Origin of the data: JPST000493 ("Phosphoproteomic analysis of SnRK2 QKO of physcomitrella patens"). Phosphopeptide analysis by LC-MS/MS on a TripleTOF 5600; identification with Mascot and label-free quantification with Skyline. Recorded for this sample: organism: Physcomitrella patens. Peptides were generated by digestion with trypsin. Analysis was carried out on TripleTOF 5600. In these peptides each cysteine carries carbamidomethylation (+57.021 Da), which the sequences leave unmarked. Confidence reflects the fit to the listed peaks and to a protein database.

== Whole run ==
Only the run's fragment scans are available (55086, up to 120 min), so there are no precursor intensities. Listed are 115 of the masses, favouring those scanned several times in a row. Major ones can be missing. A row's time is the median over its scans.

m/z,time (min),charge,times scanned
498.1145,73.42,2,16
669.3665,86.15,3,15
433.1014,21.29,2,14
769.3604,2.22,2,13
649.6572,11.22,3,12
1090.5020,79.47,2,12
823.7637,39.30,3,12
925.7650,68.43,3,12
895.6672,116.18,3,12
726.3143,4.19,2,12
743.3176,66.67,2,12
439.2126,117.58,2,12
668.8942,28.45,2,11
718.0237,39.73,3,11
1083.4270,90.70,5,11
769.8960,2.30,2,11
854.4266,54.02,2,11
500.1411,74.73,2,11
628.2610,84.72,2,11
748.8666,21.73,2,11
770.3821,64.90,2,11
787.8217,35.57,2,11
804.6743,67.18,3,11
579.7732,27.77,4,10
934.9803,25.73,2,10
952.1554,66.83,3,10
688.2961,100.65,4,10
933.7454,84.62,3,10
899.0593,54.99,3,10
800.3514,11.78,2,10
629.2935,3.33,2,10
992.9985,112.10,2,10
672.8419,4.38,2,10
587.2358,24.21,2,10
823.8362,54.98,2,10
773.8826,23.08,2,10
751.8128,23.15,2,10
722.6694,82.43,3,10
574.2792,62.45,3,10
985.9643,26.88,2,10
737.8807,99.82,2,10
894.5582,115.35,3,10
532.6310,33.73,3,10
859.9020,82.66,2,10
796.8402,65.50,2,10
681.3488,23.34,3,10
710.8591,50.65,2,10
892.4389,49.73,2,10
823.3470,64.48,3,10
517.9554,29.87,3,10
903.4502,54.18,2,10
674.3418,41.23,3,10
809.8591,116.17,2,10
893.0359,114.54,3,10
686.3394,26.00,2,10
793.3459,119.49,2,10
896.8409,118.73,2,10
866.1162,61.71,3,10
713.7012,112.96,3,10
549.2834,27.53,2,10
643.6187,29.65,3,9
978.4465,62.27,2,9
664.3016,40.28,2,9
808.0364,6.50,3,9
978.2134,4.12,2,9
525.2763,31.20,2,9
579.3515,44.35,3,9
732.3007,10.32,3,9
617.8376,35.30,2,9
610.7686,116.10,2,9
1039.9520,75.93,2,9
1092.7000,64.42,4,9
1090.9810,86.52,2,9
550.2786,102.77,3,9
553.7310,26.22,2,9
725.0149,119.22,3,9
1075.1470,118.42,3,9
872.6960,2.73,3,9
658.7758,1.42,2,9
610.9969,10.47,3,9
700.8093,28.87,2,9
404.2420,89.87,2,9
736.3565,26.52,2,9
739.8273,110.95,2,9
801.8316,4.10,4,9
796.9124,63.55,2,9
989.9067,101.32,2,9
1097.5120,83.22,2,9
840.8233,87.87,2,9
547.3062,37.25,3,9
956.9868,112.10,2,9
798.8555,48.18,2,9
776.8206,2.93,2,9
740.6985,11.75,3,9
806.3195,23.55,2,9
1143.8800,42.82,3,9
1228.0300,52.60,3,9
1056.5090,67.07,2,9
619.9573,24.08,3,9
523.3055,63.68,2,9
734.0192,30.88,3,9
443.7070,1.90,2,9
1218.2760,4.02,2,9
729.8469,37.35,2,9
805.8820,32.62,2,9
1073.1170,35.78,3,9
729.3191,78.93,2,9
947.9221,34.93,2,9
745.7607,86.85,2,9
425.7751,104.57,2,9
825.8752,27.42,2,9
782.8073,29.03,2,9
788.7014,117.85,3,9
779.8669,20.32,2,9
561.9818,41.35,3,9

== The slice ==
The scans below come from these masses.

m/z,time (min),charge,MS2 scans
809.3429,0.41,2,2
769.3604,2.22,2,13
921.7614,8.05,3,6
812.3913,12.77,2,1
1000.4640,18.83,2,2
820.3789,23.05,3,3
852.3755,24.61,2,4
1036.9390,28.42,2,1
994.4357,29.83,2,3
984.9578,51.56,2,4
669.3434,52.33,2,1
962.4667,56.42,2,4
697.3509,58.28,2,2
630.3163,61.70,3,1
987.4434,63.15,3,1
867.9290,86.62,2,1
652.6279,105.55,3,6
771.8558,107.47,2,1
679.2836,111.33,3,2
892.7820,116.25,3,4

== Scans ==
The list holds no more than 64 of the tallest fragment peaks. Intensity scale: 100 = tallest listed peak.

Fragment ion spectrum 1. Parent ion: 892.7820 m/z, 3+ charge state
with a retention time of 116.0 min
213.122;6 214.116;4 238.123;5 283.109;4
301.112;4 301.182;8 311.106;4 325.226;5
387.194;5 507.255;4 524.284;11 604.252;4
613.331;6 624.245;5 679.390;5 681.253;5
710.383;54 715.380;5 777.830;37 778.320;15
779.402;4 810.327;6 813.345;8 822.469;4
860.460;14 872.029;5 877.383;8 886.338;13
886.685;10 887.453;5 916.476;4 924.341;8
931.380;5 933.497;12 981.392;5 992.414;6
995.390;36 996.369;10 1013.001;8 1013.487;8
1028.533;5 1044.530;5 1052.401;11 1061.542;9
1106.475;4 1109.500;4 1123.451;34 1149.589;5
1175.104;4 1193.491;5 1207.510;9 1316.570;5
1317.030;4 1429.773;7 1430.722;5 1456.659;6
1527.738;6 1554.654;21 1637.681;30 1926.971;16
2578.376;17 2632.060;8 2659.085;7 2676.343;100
ID: GGVNPVKPGTNQPGTLQGGGT(+79.97)RYVGGK
Chance of being right: 85%
Next best: GGVNPVKPGTNQPGT(+79.97)LQGGGTRYVGGK (confidence 5%)
These differ only in where the modification sits.
Peak assignments under the best match:
b3	214.116
b6-17	507.255
b6	524.284
y6	679.390
y15-98^2	715.380
y16-98^2	779.402
y10-98	933.497
y20^2	1013.001
b22-98^2	1028.533
y11-98	1061.542
b12	1149.589
y23^2	1175.104
y15-98	1429.773
y15	1527.738
y20-98	1926.971
p	2676.343

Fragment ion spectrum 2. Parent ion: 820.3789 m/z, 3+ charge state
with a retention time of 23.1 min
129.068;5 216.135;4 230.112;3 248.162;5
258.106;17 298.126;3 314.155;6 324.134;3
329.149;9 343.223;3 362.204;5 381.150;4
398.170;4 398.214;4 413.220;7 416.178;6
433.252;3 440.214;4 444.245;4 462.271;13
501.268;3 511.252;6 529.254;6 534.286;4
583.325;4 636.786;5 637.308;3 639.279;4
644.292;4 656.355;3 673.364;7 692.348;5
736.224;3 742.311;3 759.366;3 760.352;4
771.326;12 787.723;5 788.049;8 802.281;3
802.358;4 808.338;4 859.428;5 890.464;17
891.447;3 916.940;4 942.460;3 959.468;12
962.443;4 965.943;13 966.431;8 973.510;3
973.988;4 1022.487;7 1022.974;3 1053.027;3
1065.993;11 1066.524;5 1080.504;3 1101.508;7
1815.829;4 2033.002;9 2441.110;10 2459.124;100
ID: AGEASLDSLDEVSKS(+79.97)PTSATANTK
Chance of being right: 90%
Next best: AGEASLDSLDEVS(+79.97)KSPTSATANTK (confidence 10%)
These differ only in where the modification sits.
Peak assignments under the best match:
b2	129.068
a3	230.112
y2	248.162
b3	258.106
b4	329.149
y3	362.204
b5-18	398.170
b5	416.178
int(EVSK)	444.245
a6	501.268
b6-18	511.252
b6	529.254
y5	534.286
y12^2	636.786
b7	644.292
y7	692.348
y15-98^2	759.366
p-98^3	787.723
y17-98^2	859.428
y9	890.464
y18-98^2	916.940
y10-98	959.468
y18^2	965.943
y19^2	1022.487
y20^2	1065.993
y21^2	1101.508
y17	1815.829
y20-98	2033.002
p	2459.124

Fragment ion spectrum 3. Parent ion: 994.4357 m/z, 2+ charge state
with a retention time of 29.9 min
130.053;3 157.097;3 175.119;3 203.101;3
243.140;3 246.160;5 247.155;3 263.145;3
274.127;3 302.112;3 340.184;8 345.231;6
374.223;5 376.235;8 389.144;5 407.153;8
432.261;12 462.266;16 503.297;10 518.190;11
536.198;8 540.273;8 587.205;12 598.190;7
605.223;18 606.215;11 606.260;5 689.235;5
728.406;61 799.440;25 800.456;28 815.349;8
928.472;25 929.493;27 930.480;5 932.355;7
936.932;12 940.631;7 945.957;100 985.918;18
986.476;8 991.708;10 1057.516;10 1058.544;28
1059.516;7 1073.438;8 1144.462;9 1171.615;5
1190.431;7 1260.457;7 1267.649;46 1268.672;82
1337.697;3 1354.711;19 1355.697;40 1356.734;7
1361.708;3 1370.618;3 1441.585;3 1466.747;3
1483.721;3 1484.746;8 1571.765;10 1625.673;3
ID: S(+79.97)SYSESPLEEAPQASVAR
Chance of being right: 55%
Next best: SSYS(+79.97)ESPLEEAPQASVAR (confidence 30%); SS(+79.97)YSESPLEEAPQASVAR (confidence 10%)
These differ only in where the modification sits.
Peak assignments under the best match:
y1	175.119
y2	246.160
int(PLE)	340.184
b4-98	407.153
y4	432.261
y5	503.297
b5-98	536.198
y7	728.406
y8	799.440
y9	928.472
p-17^2	985.918
y10	1057.516
b11	1260.457
y12	1267.649
y13	1354.711
y14	1483.721

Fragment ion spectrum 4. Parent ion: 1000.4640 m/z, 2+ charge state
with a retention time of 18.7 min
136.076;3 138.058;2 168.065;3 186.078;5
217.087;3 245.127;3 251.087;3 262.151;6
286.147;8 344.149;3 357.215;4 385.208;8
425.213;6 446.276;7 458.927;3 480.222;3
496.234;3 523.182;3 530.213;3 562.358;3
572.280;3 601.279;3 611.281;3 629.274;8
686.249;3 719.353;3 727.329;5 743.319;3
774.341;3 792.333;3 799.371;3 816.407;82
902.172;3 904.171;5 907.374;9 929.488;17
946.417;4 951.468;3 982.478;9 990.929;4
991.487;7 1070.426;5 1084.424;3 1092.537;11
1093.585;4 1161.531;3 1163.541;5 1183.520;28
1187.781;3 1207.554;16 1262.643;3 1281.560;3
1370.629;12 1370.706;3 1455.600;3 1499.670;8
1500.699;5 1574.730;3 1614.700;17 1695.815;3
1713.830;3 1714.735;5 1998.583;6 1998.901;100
ID: GEVVDEYDYLPFFYSR picked at isotope +1
Chance of being right: 99%
Next best: n/a
Peak assignments:
imm(Y)	136.076
y2-17	245.127
y2	262.151
a4	357.215
b4	385.208
y3	425.213
y4	572.280
a6	601.279
b6	629.274
y5	719.353
b7-18	774.341
b7	792.333
y6-17	799.371
y6	816.407
b8	907.374
y7	929.488
b9	1070.426
y8	1092.537
b10	1183.520
y10	1370.629
y11	1499.670
b13	1574.730
y12	1614.700
p	1998.901

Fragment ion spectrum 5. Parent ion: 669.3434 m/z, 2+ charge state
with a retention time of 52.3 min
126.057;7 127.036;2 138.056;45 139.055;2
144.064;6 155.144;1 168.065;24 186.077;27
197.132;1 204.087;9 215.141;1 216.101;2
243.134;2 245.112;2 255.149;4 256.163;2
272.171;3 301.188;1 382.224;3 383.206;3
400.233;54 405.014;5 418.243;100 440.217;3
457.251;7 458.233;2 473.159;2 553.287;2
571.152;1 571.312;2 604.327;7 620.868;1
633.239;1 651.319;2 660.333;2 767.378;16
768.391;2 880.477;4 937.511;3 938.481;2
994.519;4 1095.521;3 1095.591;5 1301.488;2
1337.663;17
ID: ELTGGLYFGQPR
Chance of being right: 99%
Next best: n/a
Peak assignments:
a2	215.141
int(TGG)	216.101
b2	243.134
y2-17	255.149
y2	272.171
y3-18	382.224
y3-17	383.206
y3	400.233
b5-18	440.217
y4	457.251
b5	458.233
b6-18	553.287
b6	571.312
y5	604.327
p-18^2	660.333
y6	767.378
y7	880.477
y8	937.511
b9	938.481
y9	994.519

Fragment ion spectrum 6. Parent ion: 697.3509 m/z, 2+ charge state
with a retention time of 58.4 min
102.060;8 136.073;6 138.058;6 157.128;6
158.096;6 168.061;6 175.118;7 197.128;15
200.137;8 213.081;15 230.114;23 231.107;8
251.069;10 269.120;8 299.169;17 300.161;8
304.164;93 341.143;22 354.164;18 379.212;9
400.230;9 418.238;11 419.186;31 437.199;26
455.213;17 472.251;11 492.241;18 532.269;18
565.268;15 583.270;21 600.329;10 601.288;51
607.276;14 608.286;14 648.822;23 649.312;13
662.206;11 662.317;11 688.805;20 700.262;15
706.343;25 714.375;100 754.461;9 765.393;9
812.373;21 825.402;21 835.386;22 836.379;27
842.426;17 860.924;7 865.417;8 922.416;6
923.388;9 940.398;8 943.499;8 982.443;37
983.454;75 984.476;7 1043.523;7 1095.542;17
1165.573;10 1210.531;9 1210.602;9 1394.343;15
ID: LANLFEVDESTR
Chance of being right: 90%
Next best: n/a
Peak assignments:
y1	175.118
b3	299.169
y4	492.241
y5	607.276
y6	706.343
y7	835.386
y8	982.443
y9	1095.542

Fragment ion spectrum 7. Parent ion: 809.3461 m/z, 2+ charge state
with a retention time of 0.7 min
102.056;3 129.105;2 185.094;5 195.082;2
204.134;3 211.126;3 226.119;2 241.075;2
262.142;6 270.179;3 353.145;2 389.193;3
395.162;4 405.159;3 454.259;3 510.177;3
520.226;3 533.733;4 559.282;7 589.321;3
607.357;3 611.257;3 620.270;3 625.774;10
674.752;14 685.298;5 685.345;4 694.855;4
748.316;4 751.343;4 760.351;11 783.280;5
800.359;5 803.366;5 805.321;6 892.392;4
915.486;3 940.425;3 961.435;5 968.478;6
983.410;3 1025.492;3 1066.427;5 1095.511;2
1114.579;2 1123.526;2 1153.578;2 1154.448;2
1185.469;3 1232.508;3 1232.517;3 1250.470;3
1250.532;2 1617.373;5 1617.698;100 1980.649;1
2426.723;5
ID: LGVPST(+79.97)TVGS(+79.97)PAEDK
Chance of being right: 80%
Next best: LGVPSTT(+79.97)VGS(+79.97)PAEDK (confidence 5%)
These differ only in where the modification sits.
Peak assignments under the best match:
imm(E)	102.056
y2	262.142
b3	270.179
b5	454.259
y10-98^2	533.733
y5	559.282
y12-98^2	625.774
y12^2	674.752
y7-98	685.298
p-98^2	760.351
y7	783.280
b10-98	961.435
y9	983.410
y10-98	1066.427
y12-98	1250.532

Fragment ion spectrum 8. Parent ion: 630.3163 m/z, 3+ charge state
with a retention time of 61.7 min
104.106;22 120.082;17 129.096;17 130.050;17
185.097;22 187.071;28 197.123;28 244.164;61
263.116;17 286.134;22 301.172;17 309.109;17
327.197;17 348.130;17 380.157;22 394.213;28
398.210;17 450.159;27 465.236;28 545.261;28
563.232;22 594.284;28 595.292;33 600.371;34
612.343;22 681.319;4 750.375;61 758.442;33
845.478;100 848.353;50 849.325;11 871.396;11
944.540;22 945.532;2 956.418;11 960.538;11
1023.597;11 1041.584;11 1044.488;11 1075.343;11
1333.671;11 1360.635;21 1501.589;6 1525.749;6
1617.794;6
ID: DAVIS(+79.97)PNAPVSSAAALTPK
Chance of being right: 99%
Next best: n/a
Peak assignments:
b2	187.071
y2	244.164
y3-18	327.197
int(VIS(+79.97))	380.157
y6	600.371
b8-98	750.375
y8	758.442
y9	845.478
b8	848.353
y10	944.540
y11-18	1023.597
y11	1041.584
b10	1044.488
b15-98	1333.671
b14	1360.635

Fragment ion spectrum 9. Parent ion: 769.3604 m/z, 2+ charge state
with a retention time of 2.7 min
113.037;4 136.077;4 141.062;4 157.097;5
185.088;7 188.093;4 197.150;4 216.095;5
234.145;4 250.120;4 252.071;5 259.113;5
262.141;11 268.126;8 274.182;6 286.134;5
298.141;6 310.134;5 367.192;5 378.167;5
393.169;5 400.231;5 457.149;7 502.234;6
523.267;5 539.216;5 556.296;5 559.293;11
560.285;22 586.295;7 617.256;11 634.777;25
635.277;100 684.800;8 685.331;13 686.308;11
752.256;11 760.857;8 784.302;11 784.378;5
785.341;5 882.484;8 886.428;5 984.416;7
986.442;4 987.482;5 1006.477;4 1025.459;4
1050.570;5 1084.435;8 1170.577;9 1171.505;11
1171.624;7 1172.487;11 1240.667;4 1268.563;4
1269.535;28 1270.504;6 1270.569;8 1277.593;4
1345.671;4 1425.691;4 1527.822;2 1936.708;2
ID: LGVPSTTVGS(+79.97)PAEDK
Chance of being right: 80%
Next best: n/a
Peak assignments:
y2	262.141
y12^2	634.777
p-17^2	760.857
y8-98	784.378
y10	1084.435
y12-98	1170.577
y11	1171.505
y12	1268.563

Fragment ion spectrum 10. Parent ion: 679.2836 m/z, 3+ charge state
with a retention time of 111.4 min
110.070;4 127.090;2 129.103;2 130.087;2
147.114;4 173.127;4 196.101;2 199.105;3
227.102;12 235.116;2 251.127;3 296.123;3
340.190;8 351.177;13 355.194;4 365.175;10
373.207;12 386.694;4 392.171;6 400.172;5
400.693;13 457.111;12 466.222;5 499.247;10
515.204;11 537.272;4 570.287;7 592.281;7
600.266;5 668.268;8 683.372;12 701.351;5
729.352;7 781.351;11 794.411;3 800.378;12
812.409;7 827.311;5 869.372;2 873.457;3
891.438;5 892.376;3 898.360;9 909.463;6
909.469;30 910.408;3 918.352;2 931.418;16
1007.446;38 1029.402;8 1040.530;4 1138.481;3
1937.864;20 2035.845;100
ID: TVS(+79.97)HGQHAMPELAGS(+79.97)PEK
Chance of being right: 98%
Next best: n/a
Peak assignments:
imm(H)	110.070
y1-18	129.103
y1-17	130.087
y1	147.114
a2	173.127
int(PE)	227.102
int(PEL)	340.190
y3-18	355.194
b7-98^2	365.175
y3	373.207
b8-98^2	400.693
b9-98^2	466.222
y5-98	499.247
b9^2	515.204
y6-98	570.287
b6-98	592.281
y6	668.268
y7-98	683.372
b7-98	729.352
y7	781.351
b8-98	800.378
y8-98	812.409
b7	827.311
y16-98^2	869.372
y8-18	892.376
b8	898.360
y9-98	909.469
y8	910.408
y16^2	918.352
b9-98	931.418
y9	1007.446
b9	1029.402
y10	1138.481
p	2035.845

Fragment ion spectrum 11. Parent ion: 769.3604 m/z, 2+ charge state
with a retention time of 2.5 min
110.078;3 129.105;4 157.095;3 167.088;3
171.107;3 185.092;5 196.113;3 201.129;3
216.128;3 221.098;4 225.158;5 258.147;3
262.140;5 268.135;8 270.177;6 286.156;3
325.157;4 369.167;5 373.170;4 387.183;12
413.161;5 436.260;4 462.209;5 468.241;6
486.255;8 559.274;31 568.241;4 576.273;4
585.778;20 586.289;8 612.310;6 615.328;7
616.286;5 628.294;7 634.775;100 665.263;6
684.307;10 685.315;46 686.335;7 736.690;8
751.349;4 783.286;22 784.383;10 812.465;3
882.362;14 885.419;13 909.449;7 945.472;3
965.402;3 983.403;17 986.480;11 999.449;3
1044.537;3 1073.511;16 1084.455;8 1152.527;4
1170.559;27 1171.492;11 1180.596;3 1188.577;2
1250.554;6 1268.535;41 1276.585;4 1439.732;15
ID: LGVPSTTVGS(+79.97)PAEDK
Chance of being right: 99%
Next best: n/a
Peak assignments:
int(PS)	185.092
int(TVG)	258.147
y2	262.140
b3	270.177
y3-18	373.170
b5-18	436.260
int(PSTTV)	486.255
y5	559.274
y12-98^2	585.778
y6-98	628.294
y12^2	634.775
y13^2	684.307
y7-98	685.315
y7	783.286
y8-98	784.383
b9	812.465
y8	882.362
y9-98	885.419
y9-18	965.402
y9	983.403
y10-98	986.480
y11-98	1073.511
y10	1084.455
y12-98	1170.559
y11	1171.492
y12	1268.535
b13	1276.585

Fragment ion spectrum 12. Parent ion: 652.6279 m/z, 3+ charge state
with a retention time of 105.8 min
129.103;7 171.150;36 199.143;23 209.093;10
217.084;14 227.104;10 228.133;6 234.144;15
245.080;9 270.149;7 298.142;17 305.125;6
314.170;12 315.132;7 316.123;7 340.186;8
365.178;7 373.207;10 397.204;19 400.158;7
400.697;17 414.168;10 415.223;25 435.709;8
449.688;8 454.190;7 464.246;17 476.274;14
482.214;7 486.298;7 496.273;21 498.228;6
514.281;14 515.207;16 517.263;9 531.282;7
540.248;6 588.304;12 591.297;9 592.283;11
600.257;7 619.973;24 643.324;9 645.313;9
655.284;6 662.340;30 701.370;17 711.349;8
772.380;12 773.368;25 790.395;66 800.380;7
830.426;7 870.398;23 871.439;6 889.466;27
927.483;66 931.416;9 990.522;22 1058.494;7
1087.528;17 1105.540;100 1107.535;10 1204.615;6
Relative to scan 10, this peptide measures about 79.97 Da lighter. Recurring here: that scan's b9^2 and y3. Shifted by that mass: scan 10's y6 to 588.304, y7 to 701.370, y8 to 830.426, y9 to 927.483.
ID: T(+79.97)VSHGQHAMPELAGSPEK
Chance of being right: 55%
Next best: TVS(+79.97)HGQHAMPELAGSPEK (confidence 40%)
These differ only in where the modification sits.
Peak assignments under the best match:
y1-18	129.103
b3-98	270.149
int(ELA)	314.170
int(PEL)	340.186
b7-98^2	365.178
y3	373.207
b8-98^2	400.697
b7^2	414.168
b8^2	449.688
y9^2	464.246
b9^2	515.207
y5	517.263
y6	588.304
b6-98	592.283
p-98^3	619.973
y7	701.370
b8-98	800.380
y8	830.426
y9	927.483
b9-98	931.416

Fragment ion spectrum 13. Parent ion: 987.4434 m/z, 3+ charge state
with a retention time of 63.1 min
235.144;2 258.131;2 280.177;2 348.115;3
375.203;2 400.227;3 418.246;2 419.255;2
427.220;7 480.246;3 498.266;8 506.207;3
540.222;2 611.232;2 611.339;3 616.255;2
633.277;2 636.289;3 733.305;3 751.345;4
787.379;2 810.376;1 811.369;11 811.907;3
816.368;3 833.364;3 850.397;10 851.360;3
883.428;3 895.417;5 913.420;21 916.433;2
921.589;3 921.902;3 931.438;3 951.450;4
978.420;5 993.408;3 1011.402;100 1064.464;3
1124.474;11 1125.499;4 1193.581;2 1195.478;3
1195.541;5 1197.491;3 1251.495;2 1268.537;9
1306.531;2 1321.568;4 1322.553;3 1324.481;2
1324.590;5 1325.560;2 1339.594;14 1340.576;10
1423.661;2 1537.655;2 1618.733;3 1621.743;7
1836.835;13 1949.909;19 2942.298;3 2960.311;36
ID: VYNTSADVTMDAAPTVEAIPSTDAS(+79.97)PEK
Chance of being right: 80%
Next best: n/a
Peak assignments:
a2	235.144
int(PTVE)	427.220
y9^2	506.207
y5	611.232
int(PTVEAI)	611.339
b6	636.289
b7-18	733.305
y15^2	811.369
y8-98	816.368
b8-17	833.364
b8	850.397
y9-98	913.420
b9	951.450
y9-18	993.408
y9	1011.402
b10-18	1064.464
y10	1124.474
y11	1195.541
b11	1197.491
b12-17	1251.495
b12	1268.537
y12-18	1306.531
b13-18	1321.568
b13-17	1322.553
y12	1324.590
b13	1339.594
y26-18^2	1340.576
y13	1423.661
b15	1537.655
b16-18	1618.733
y15	1621.743
b18	1836.835
b19	1949.909
p	2960.311

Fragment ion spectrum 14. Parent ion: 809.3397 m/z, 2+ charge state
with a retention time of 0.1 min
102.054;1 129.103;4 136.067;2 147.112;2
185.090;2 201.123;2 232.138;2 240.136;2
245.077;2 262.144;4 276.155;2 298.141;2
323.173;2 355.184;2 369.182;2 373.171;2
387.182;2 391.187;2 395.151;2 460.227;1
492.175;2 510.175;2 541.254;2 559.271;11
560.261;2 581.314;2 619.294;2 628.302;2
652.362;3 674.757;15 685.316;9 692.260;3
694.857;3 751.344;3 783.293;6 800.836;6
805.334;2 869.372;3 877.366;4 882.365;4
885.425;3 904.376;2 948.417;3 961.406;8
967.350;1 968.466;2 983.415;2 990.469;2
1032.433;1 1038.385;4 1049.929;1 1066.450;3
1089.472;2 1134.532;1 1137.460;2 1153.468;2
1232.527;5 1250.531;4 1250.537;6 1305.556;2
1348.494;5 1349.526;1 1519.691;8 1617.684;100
Against scan 11, the neutral mass is about 79.96 Da heavier. Shared peaks include scan 11's y2, y5, y7, y8 and y9. Moved by the same mass, divided by the ion's charge: scan 11's y12 to 1348.494, y12^2 to 674.757.
ID: LGVPS(+79.97)TTVGS(+79.97)PAEDK
Chance of being right: 50%
Next best: LGVPST(+79.97)TVGS(+79.97)PAEDK (confidence 35%)
These differ only in where the modification sits.
Peak assignments under the best match:
imm(E)	102.054
y1-18	129.103
y1	147.112
y2	262.144
int(PAE)	298.141
y3-18	373.171
y3	391.187
y5-18	541.254
y5	559.271
y6-98	628.302
y12^2	674.757
y7-98	685.316
y7	783.293
p-17^2	800.836
y8	882.365
y9-98	885.425
y9	983.415
y10-18	1066.450
y11-98	1153.468
y12-98	1250.531
y12	1348.494
p	1617.684

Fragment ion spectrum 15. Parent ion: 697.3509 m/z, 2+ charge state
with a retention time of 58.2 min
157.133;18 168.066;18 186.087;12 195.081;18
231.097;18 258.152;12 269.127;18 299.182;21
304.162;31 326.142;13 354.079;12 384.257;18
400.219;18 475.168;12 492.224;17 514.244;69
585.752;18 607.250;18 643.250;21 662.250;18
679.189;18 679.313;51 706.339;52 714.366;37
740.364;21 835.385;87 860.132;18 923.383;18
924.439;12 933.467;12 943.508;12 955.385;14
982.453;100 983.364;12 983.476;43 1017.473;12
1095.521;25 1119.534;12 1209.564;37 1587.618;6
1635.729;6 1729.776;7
The same precursor as scan 6 and at about the same time. The peaks in common include scan 6's y6, y7, y8 and y9.
ID: LANLFEVDESTR
Chance of being right: 90%
Next best: n/a
Peak assignments:
a2	157.133
y2-18	258.152
y6	706.339
y7	835.385
y8	982.453
y9	1095.521
y10	1209.564

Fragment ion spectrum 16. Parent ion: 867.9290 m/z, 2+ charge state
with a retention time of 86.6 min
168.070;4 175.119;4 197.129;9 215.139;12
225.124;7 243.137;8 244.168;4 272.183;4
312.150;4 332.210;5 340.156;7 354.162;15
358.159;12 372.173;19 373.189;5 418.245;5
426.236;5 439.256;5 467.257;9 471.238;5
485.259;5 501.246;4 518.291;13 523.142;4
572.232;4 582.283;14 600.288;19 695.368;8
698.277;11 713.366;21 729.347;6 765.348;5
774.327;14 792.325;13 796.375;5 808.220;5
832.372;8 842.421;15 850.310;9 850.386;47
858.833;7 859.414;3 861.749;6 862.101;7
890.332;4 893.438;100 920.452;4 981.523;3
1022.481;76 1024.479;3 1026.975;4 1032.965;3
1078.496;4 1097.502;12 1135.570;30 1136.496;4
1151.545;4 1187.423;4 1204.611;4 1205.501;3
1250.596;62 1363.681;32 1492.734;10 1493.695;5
ID: EIEIDIEPYDTIER
Chance of being right: 99%
Next best: n/a
Peak assignments:
y1	175.119
a2	215.139
b2-18	225.124
b2	243.137
b3-18	354.162
int(EID)	358.159
b3	372.173
b4-18	467.257
b4	485.259
y4	518.291
b5-18	582.283
b5	600.288
b6-18	695.368
b6	713.366
y6	796.375
b7	842.421
p-17^2	859.414
y7	893.438
y8	1022.481
y9	1135.570
y10	1250.596
y11	1363.681
y12	1492.734

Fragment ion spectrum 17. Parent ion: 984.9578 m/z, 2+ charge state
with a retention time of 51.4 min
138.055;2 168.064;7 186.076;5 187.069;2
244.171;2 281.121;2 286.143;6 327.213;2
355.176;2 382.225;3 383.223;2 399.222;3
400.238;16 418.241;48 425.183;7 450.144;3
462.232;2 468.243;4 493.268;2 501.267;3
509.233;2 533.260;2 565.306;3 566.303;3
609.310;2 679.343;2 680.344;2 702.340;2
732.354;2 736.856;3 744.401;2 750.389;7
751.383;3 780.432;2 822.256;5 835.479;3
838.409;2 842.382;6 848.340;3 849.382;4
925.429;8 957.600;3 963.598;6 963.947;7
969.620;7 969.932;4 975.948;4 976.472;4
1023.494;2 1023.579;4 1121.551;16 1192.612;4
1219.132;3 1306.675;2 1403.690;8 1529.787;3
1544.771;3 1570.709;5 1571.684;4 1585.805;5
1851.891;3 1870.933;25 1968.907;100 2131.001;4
Relative to scan 8, the neutral mass is about 79.97 Da heavier. The peaks in common include scan 8's b2 and b8. Shifted by that mass: scan 8's y6 to 680.344, y8 to 838.409, y11 to 1121.551.
ID: DAVIS(+79.97)PNAPVSSAAALT(+79.97)PK
Chance of being right: 99%
Next best: n/a
Peak assignments:
b2	187.069
b3	286.143
b4	399.222
y3	425.183
b5-98	468.243
b6-98	565.306
y5	609.310
b7-98	679.343
y6	680.344
y14^2	702.340
y15-98^2	736.856
b8-98	750.389
y7	751.383
y8	838.409
y16^2	842.382
b8	848.340
y9	925.429
p-18^2	975.948
y11-98	1023.579
y11	1121.551
y12	1192.612
y14	1403.690
y15	1570.709
y16-98	1585.805
p	1968.907

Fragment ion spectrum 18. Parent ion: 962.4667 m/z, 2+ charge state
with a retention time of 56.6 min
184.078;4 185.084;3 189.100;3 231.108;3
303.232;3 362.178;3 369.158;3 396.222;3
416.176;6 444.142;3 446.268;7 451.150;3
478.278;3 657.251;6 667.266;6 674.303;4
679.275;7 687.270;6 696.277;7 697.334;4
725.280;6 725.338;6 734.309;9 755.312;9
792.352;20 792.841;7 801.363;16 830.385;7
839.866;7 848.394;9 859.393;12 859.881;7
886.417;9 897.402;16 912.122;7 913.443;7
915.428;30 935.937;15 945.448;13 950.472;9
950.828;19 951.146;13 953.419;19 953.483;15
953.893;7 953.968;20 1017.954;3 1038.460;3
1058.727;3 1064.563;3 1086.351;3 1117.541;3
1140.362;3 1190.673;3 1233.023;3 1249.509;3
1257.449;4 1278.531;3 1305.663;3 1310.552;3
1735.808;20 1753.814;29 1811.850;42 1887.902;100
ID: none found

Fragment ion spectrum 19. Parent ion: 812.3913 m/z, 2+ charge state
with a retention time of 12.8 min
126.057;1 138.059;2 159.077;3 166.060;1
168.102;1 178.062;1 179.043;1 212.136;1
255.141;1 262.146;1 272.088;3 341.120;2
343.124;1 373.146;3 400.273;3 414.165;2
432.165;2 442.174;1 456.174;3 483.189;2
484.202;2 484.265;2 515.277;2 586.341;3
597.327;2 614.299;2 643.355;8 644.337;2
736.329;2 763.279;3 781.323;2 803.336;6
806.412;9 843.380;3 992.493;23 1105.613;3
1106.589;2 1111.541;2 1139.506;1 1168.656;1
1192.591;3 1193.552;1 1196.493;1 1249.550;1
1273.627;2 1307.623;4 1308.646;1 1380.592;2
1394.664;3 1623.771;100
ID: SAASDSIWYGADRPK
Chance of being right: 99%
Next best: n/a
Peak assignments:
b2	159.077
y3	400.273
b5-18	414.165
b5	432.165
y5	586.341
y6	643.355
y7	806.412
y8	992.493
y10	1192.591
y11	1307.623
b13	1380.592
y12	1394.664
p	1623.771

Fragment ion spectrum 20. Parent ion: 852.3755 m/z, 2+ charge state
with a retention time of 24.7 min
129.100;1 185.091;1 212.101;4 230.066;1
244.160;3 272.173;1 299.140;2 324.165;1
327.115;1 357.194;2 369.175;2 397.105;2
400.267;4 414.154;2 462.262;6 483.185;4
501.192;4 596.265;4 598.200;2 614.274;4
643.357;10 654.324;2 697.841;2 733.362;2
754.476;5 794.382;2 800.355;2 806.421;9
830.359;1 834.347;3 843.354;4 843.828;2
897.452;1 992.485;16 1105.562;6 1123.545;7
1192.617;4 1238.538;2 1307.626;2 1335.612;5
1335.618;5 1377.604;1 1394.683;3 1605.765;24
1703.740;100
Relative to scan 19, the neutral mass is about 79.97 Da heavier. The peaks in common include scan 19's y3, y6, y7, y8, y10, y11 and y12.
ID: S(+79.97)AASDSIWYGADRPK
Chance of being right: 99%
Next best: n/a
Peak assignments:
b3-98	212.101
b4-98	299.140
b4	397.105
y3	400.267
b5-98	414.154
b6-98	501.192
b7-98	614.274
y6	643.357
y11^2	654.324
y12^2	697.841
y13^2	733.362
b8-98	800.355
y7	806.421
p-18^2	843.354
y8	992.485
y9	1105.562
y10	1192.617
y11	1307.626
y12	1394.683
p	1703.740

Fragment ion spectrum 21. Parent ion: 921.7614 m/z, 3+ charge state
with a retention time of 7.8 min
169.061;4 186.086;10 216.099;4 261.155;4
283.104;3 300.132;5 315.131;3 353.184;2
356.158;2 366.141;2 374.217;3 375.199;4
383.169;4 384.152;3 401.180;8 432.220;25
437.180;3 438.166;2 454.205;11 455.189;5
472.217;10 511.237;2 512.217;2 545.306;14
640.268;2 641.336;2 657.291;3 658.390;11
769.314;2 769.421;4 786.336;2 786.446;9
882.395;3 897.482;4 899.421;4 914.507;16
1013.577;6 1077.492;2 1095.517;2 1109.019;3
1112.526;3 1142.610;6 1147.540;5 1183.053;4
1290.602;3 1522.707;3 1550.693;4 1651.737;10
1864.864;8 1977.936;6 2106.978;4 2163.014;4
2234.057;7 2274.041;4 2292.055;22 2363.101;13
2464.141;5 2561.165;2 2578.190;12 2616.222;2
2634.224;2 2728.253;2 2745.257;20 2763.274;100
ID: QQGSAENALT(+79.97)LQQKGAFNS(+79.97)KEVVR
Chance of being right: 60%
Next best: n/a
Peak assignments:
int(GSA)	216.099
int(ALT(+79.97))	366.141
b4-18	383.169
b4-17	384.152
b4	401.180
b5-18	454.205
b5-17	455.189
b5	472.217
b8-17	769.314
b8	786.336
b9-17	882.395
b9	899.421
y9-17	1112.526
y15	1864.864
y16	1977.936
y18	2163.014
y19-18	2274.041
y19	2292.055
y20	2363.101
p	2763.274

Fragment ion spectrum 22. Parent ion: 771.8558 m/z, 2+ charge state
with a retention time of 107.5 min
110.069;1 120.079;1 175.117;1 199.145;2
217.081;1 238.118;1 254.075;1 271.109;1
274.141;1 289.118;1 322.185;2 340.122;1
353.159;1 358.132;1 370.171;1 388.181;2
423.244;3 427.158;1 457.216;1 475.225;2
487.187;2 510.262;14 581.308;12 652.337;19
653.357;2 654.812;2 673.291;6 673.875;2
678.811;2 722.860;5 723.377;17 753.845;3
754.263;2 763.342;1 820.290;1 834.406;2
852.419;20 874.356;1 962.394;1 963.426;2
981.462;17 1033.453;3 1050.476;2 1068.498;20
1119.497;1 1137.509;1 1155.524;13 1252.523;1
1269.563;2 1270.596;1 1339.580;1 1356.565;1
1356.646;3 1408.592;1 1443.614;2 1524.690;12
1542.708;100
ID: VSSNSSEEAAASTFR
Chance of being right: 99%
Next best: n/a
Peak assignments:
imm(F)	120.079
y1	175.117
int(SE)	217.081
b3	274.141
y2	322.185
b4-18	370.171
b4	388.181
y4	510.262
y5	581.308
y6	652.337
b7-18	673.291
y13^2	678.811
y7	723.377
p-17^2	763.342
y8-18	834.406
y8	852.419
b9-17	874.356
b10	962.394
y9	981.462
b11	1033.453
y10-18	1050.476
y10	1068.498
y11-18	1137.509
y11	1155.524
y12-17	1252.523
y12	1269.563
y13-17	1339.580
y14	1443.614
p	1542.708

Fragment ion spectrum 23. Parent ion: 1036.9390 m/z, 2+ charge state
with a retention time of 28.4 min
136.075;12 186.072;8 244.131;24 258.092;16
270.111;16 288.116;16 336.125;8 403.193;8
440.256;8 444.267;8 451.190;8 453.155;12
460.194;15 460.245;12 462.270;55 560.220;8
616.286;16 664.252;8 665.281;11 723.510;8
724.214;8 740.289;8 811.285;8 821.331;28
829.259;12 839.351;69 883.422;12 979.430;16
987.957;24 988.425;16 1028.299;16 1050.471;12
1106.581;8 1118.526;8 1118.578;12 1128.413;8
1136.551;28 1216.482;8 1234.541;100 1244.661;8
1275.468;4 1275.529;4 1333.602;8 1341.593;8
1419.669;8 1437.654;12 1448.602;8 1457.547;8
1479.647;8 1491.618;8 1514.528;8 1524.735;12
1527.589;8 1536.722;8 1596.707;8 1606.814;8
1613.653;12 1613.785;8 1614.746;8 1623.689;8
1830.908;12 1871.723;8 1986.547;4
ID: DTAYSSDVPSS(+79.97)GPLRPCPS
Chance of being right: 60%
Next best: DTAYSSDVPS(+79.97)SGPLRPCPS (confidence 35%)
These differ only in where the modification sits.
Peak assignments under the best match:
imm(Y)	136.075
int(PC)	258.092
b3-18	270.111
b3	288.116
b4	451.190
y4	460.194
y5	616.286
b7	740.289
b8-18	821.331
b8	839.351
y18^2	979.430
p-98^2	987.957
y9	1050.471
y11-98	1136.551
y11	1234.541
y12	1333.602
y14-98	1437.654
y13	1448.602
y15-98	1524.735
b15	1613.653

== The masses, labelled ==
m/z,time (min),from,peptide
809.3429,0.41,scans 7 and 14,LGVPST(+79.97)TVGS(+79.97)PAEDK (site uncertain)
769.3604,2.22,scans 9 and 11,LGVPSTTVGS(+79.97)PAEDK
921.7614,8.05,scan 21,QQGSAENALT(+79.97)LQQKGAFNS(+79.97)KEVVR (uncertain)
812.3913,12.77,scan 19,SAASDSIWYGADRPK
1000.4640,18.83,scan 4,GEVVDEYDYLPFFYSR picked at isotope +1
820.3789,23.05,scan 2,AGEASLDSLDEVSKS(+79.97)PTSATANTK (site uncertain)
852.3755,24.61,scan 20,S(+79.97)AASDSIWYGADRPK
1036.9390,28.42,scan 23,DTAYSSDVPSS(+79.97)GPLRPCPS (site uncertain)
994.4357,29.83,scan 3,S(+79.97)SYSESPLEEAPQASVAR (site uncertain)
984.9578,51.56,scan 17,DAVIS(+79.97)PNAPVSSAAALT(+79.97)PK
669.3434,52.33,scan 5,ELTGGLYFGQPR
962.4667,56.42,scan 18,no label
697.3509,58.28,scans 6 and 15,LANLFEVDESTR
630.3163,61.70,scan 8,DAVIS(+79.97)PNAPVSSAAALTPK
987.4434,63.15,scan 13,VYNTSADVTMDAAPTVEAIPSTDAS(+79.97)PEK (uncertain)
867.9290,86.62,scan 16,EIEIDIEPYDTIER
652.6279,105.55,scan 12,T(+79.97)VSHGQHAMPELAGSPEK (site uncertain)
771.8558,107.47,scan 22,VSSNSSEEAAASTFR
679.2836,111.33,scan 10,TVS(+79.97)HGQHAMPELAGS(+79.97)PEK
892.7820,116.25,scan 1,GGVNPVKPGTNQPGTLQGGGT(+79.97)RYVGGK (site uncertain)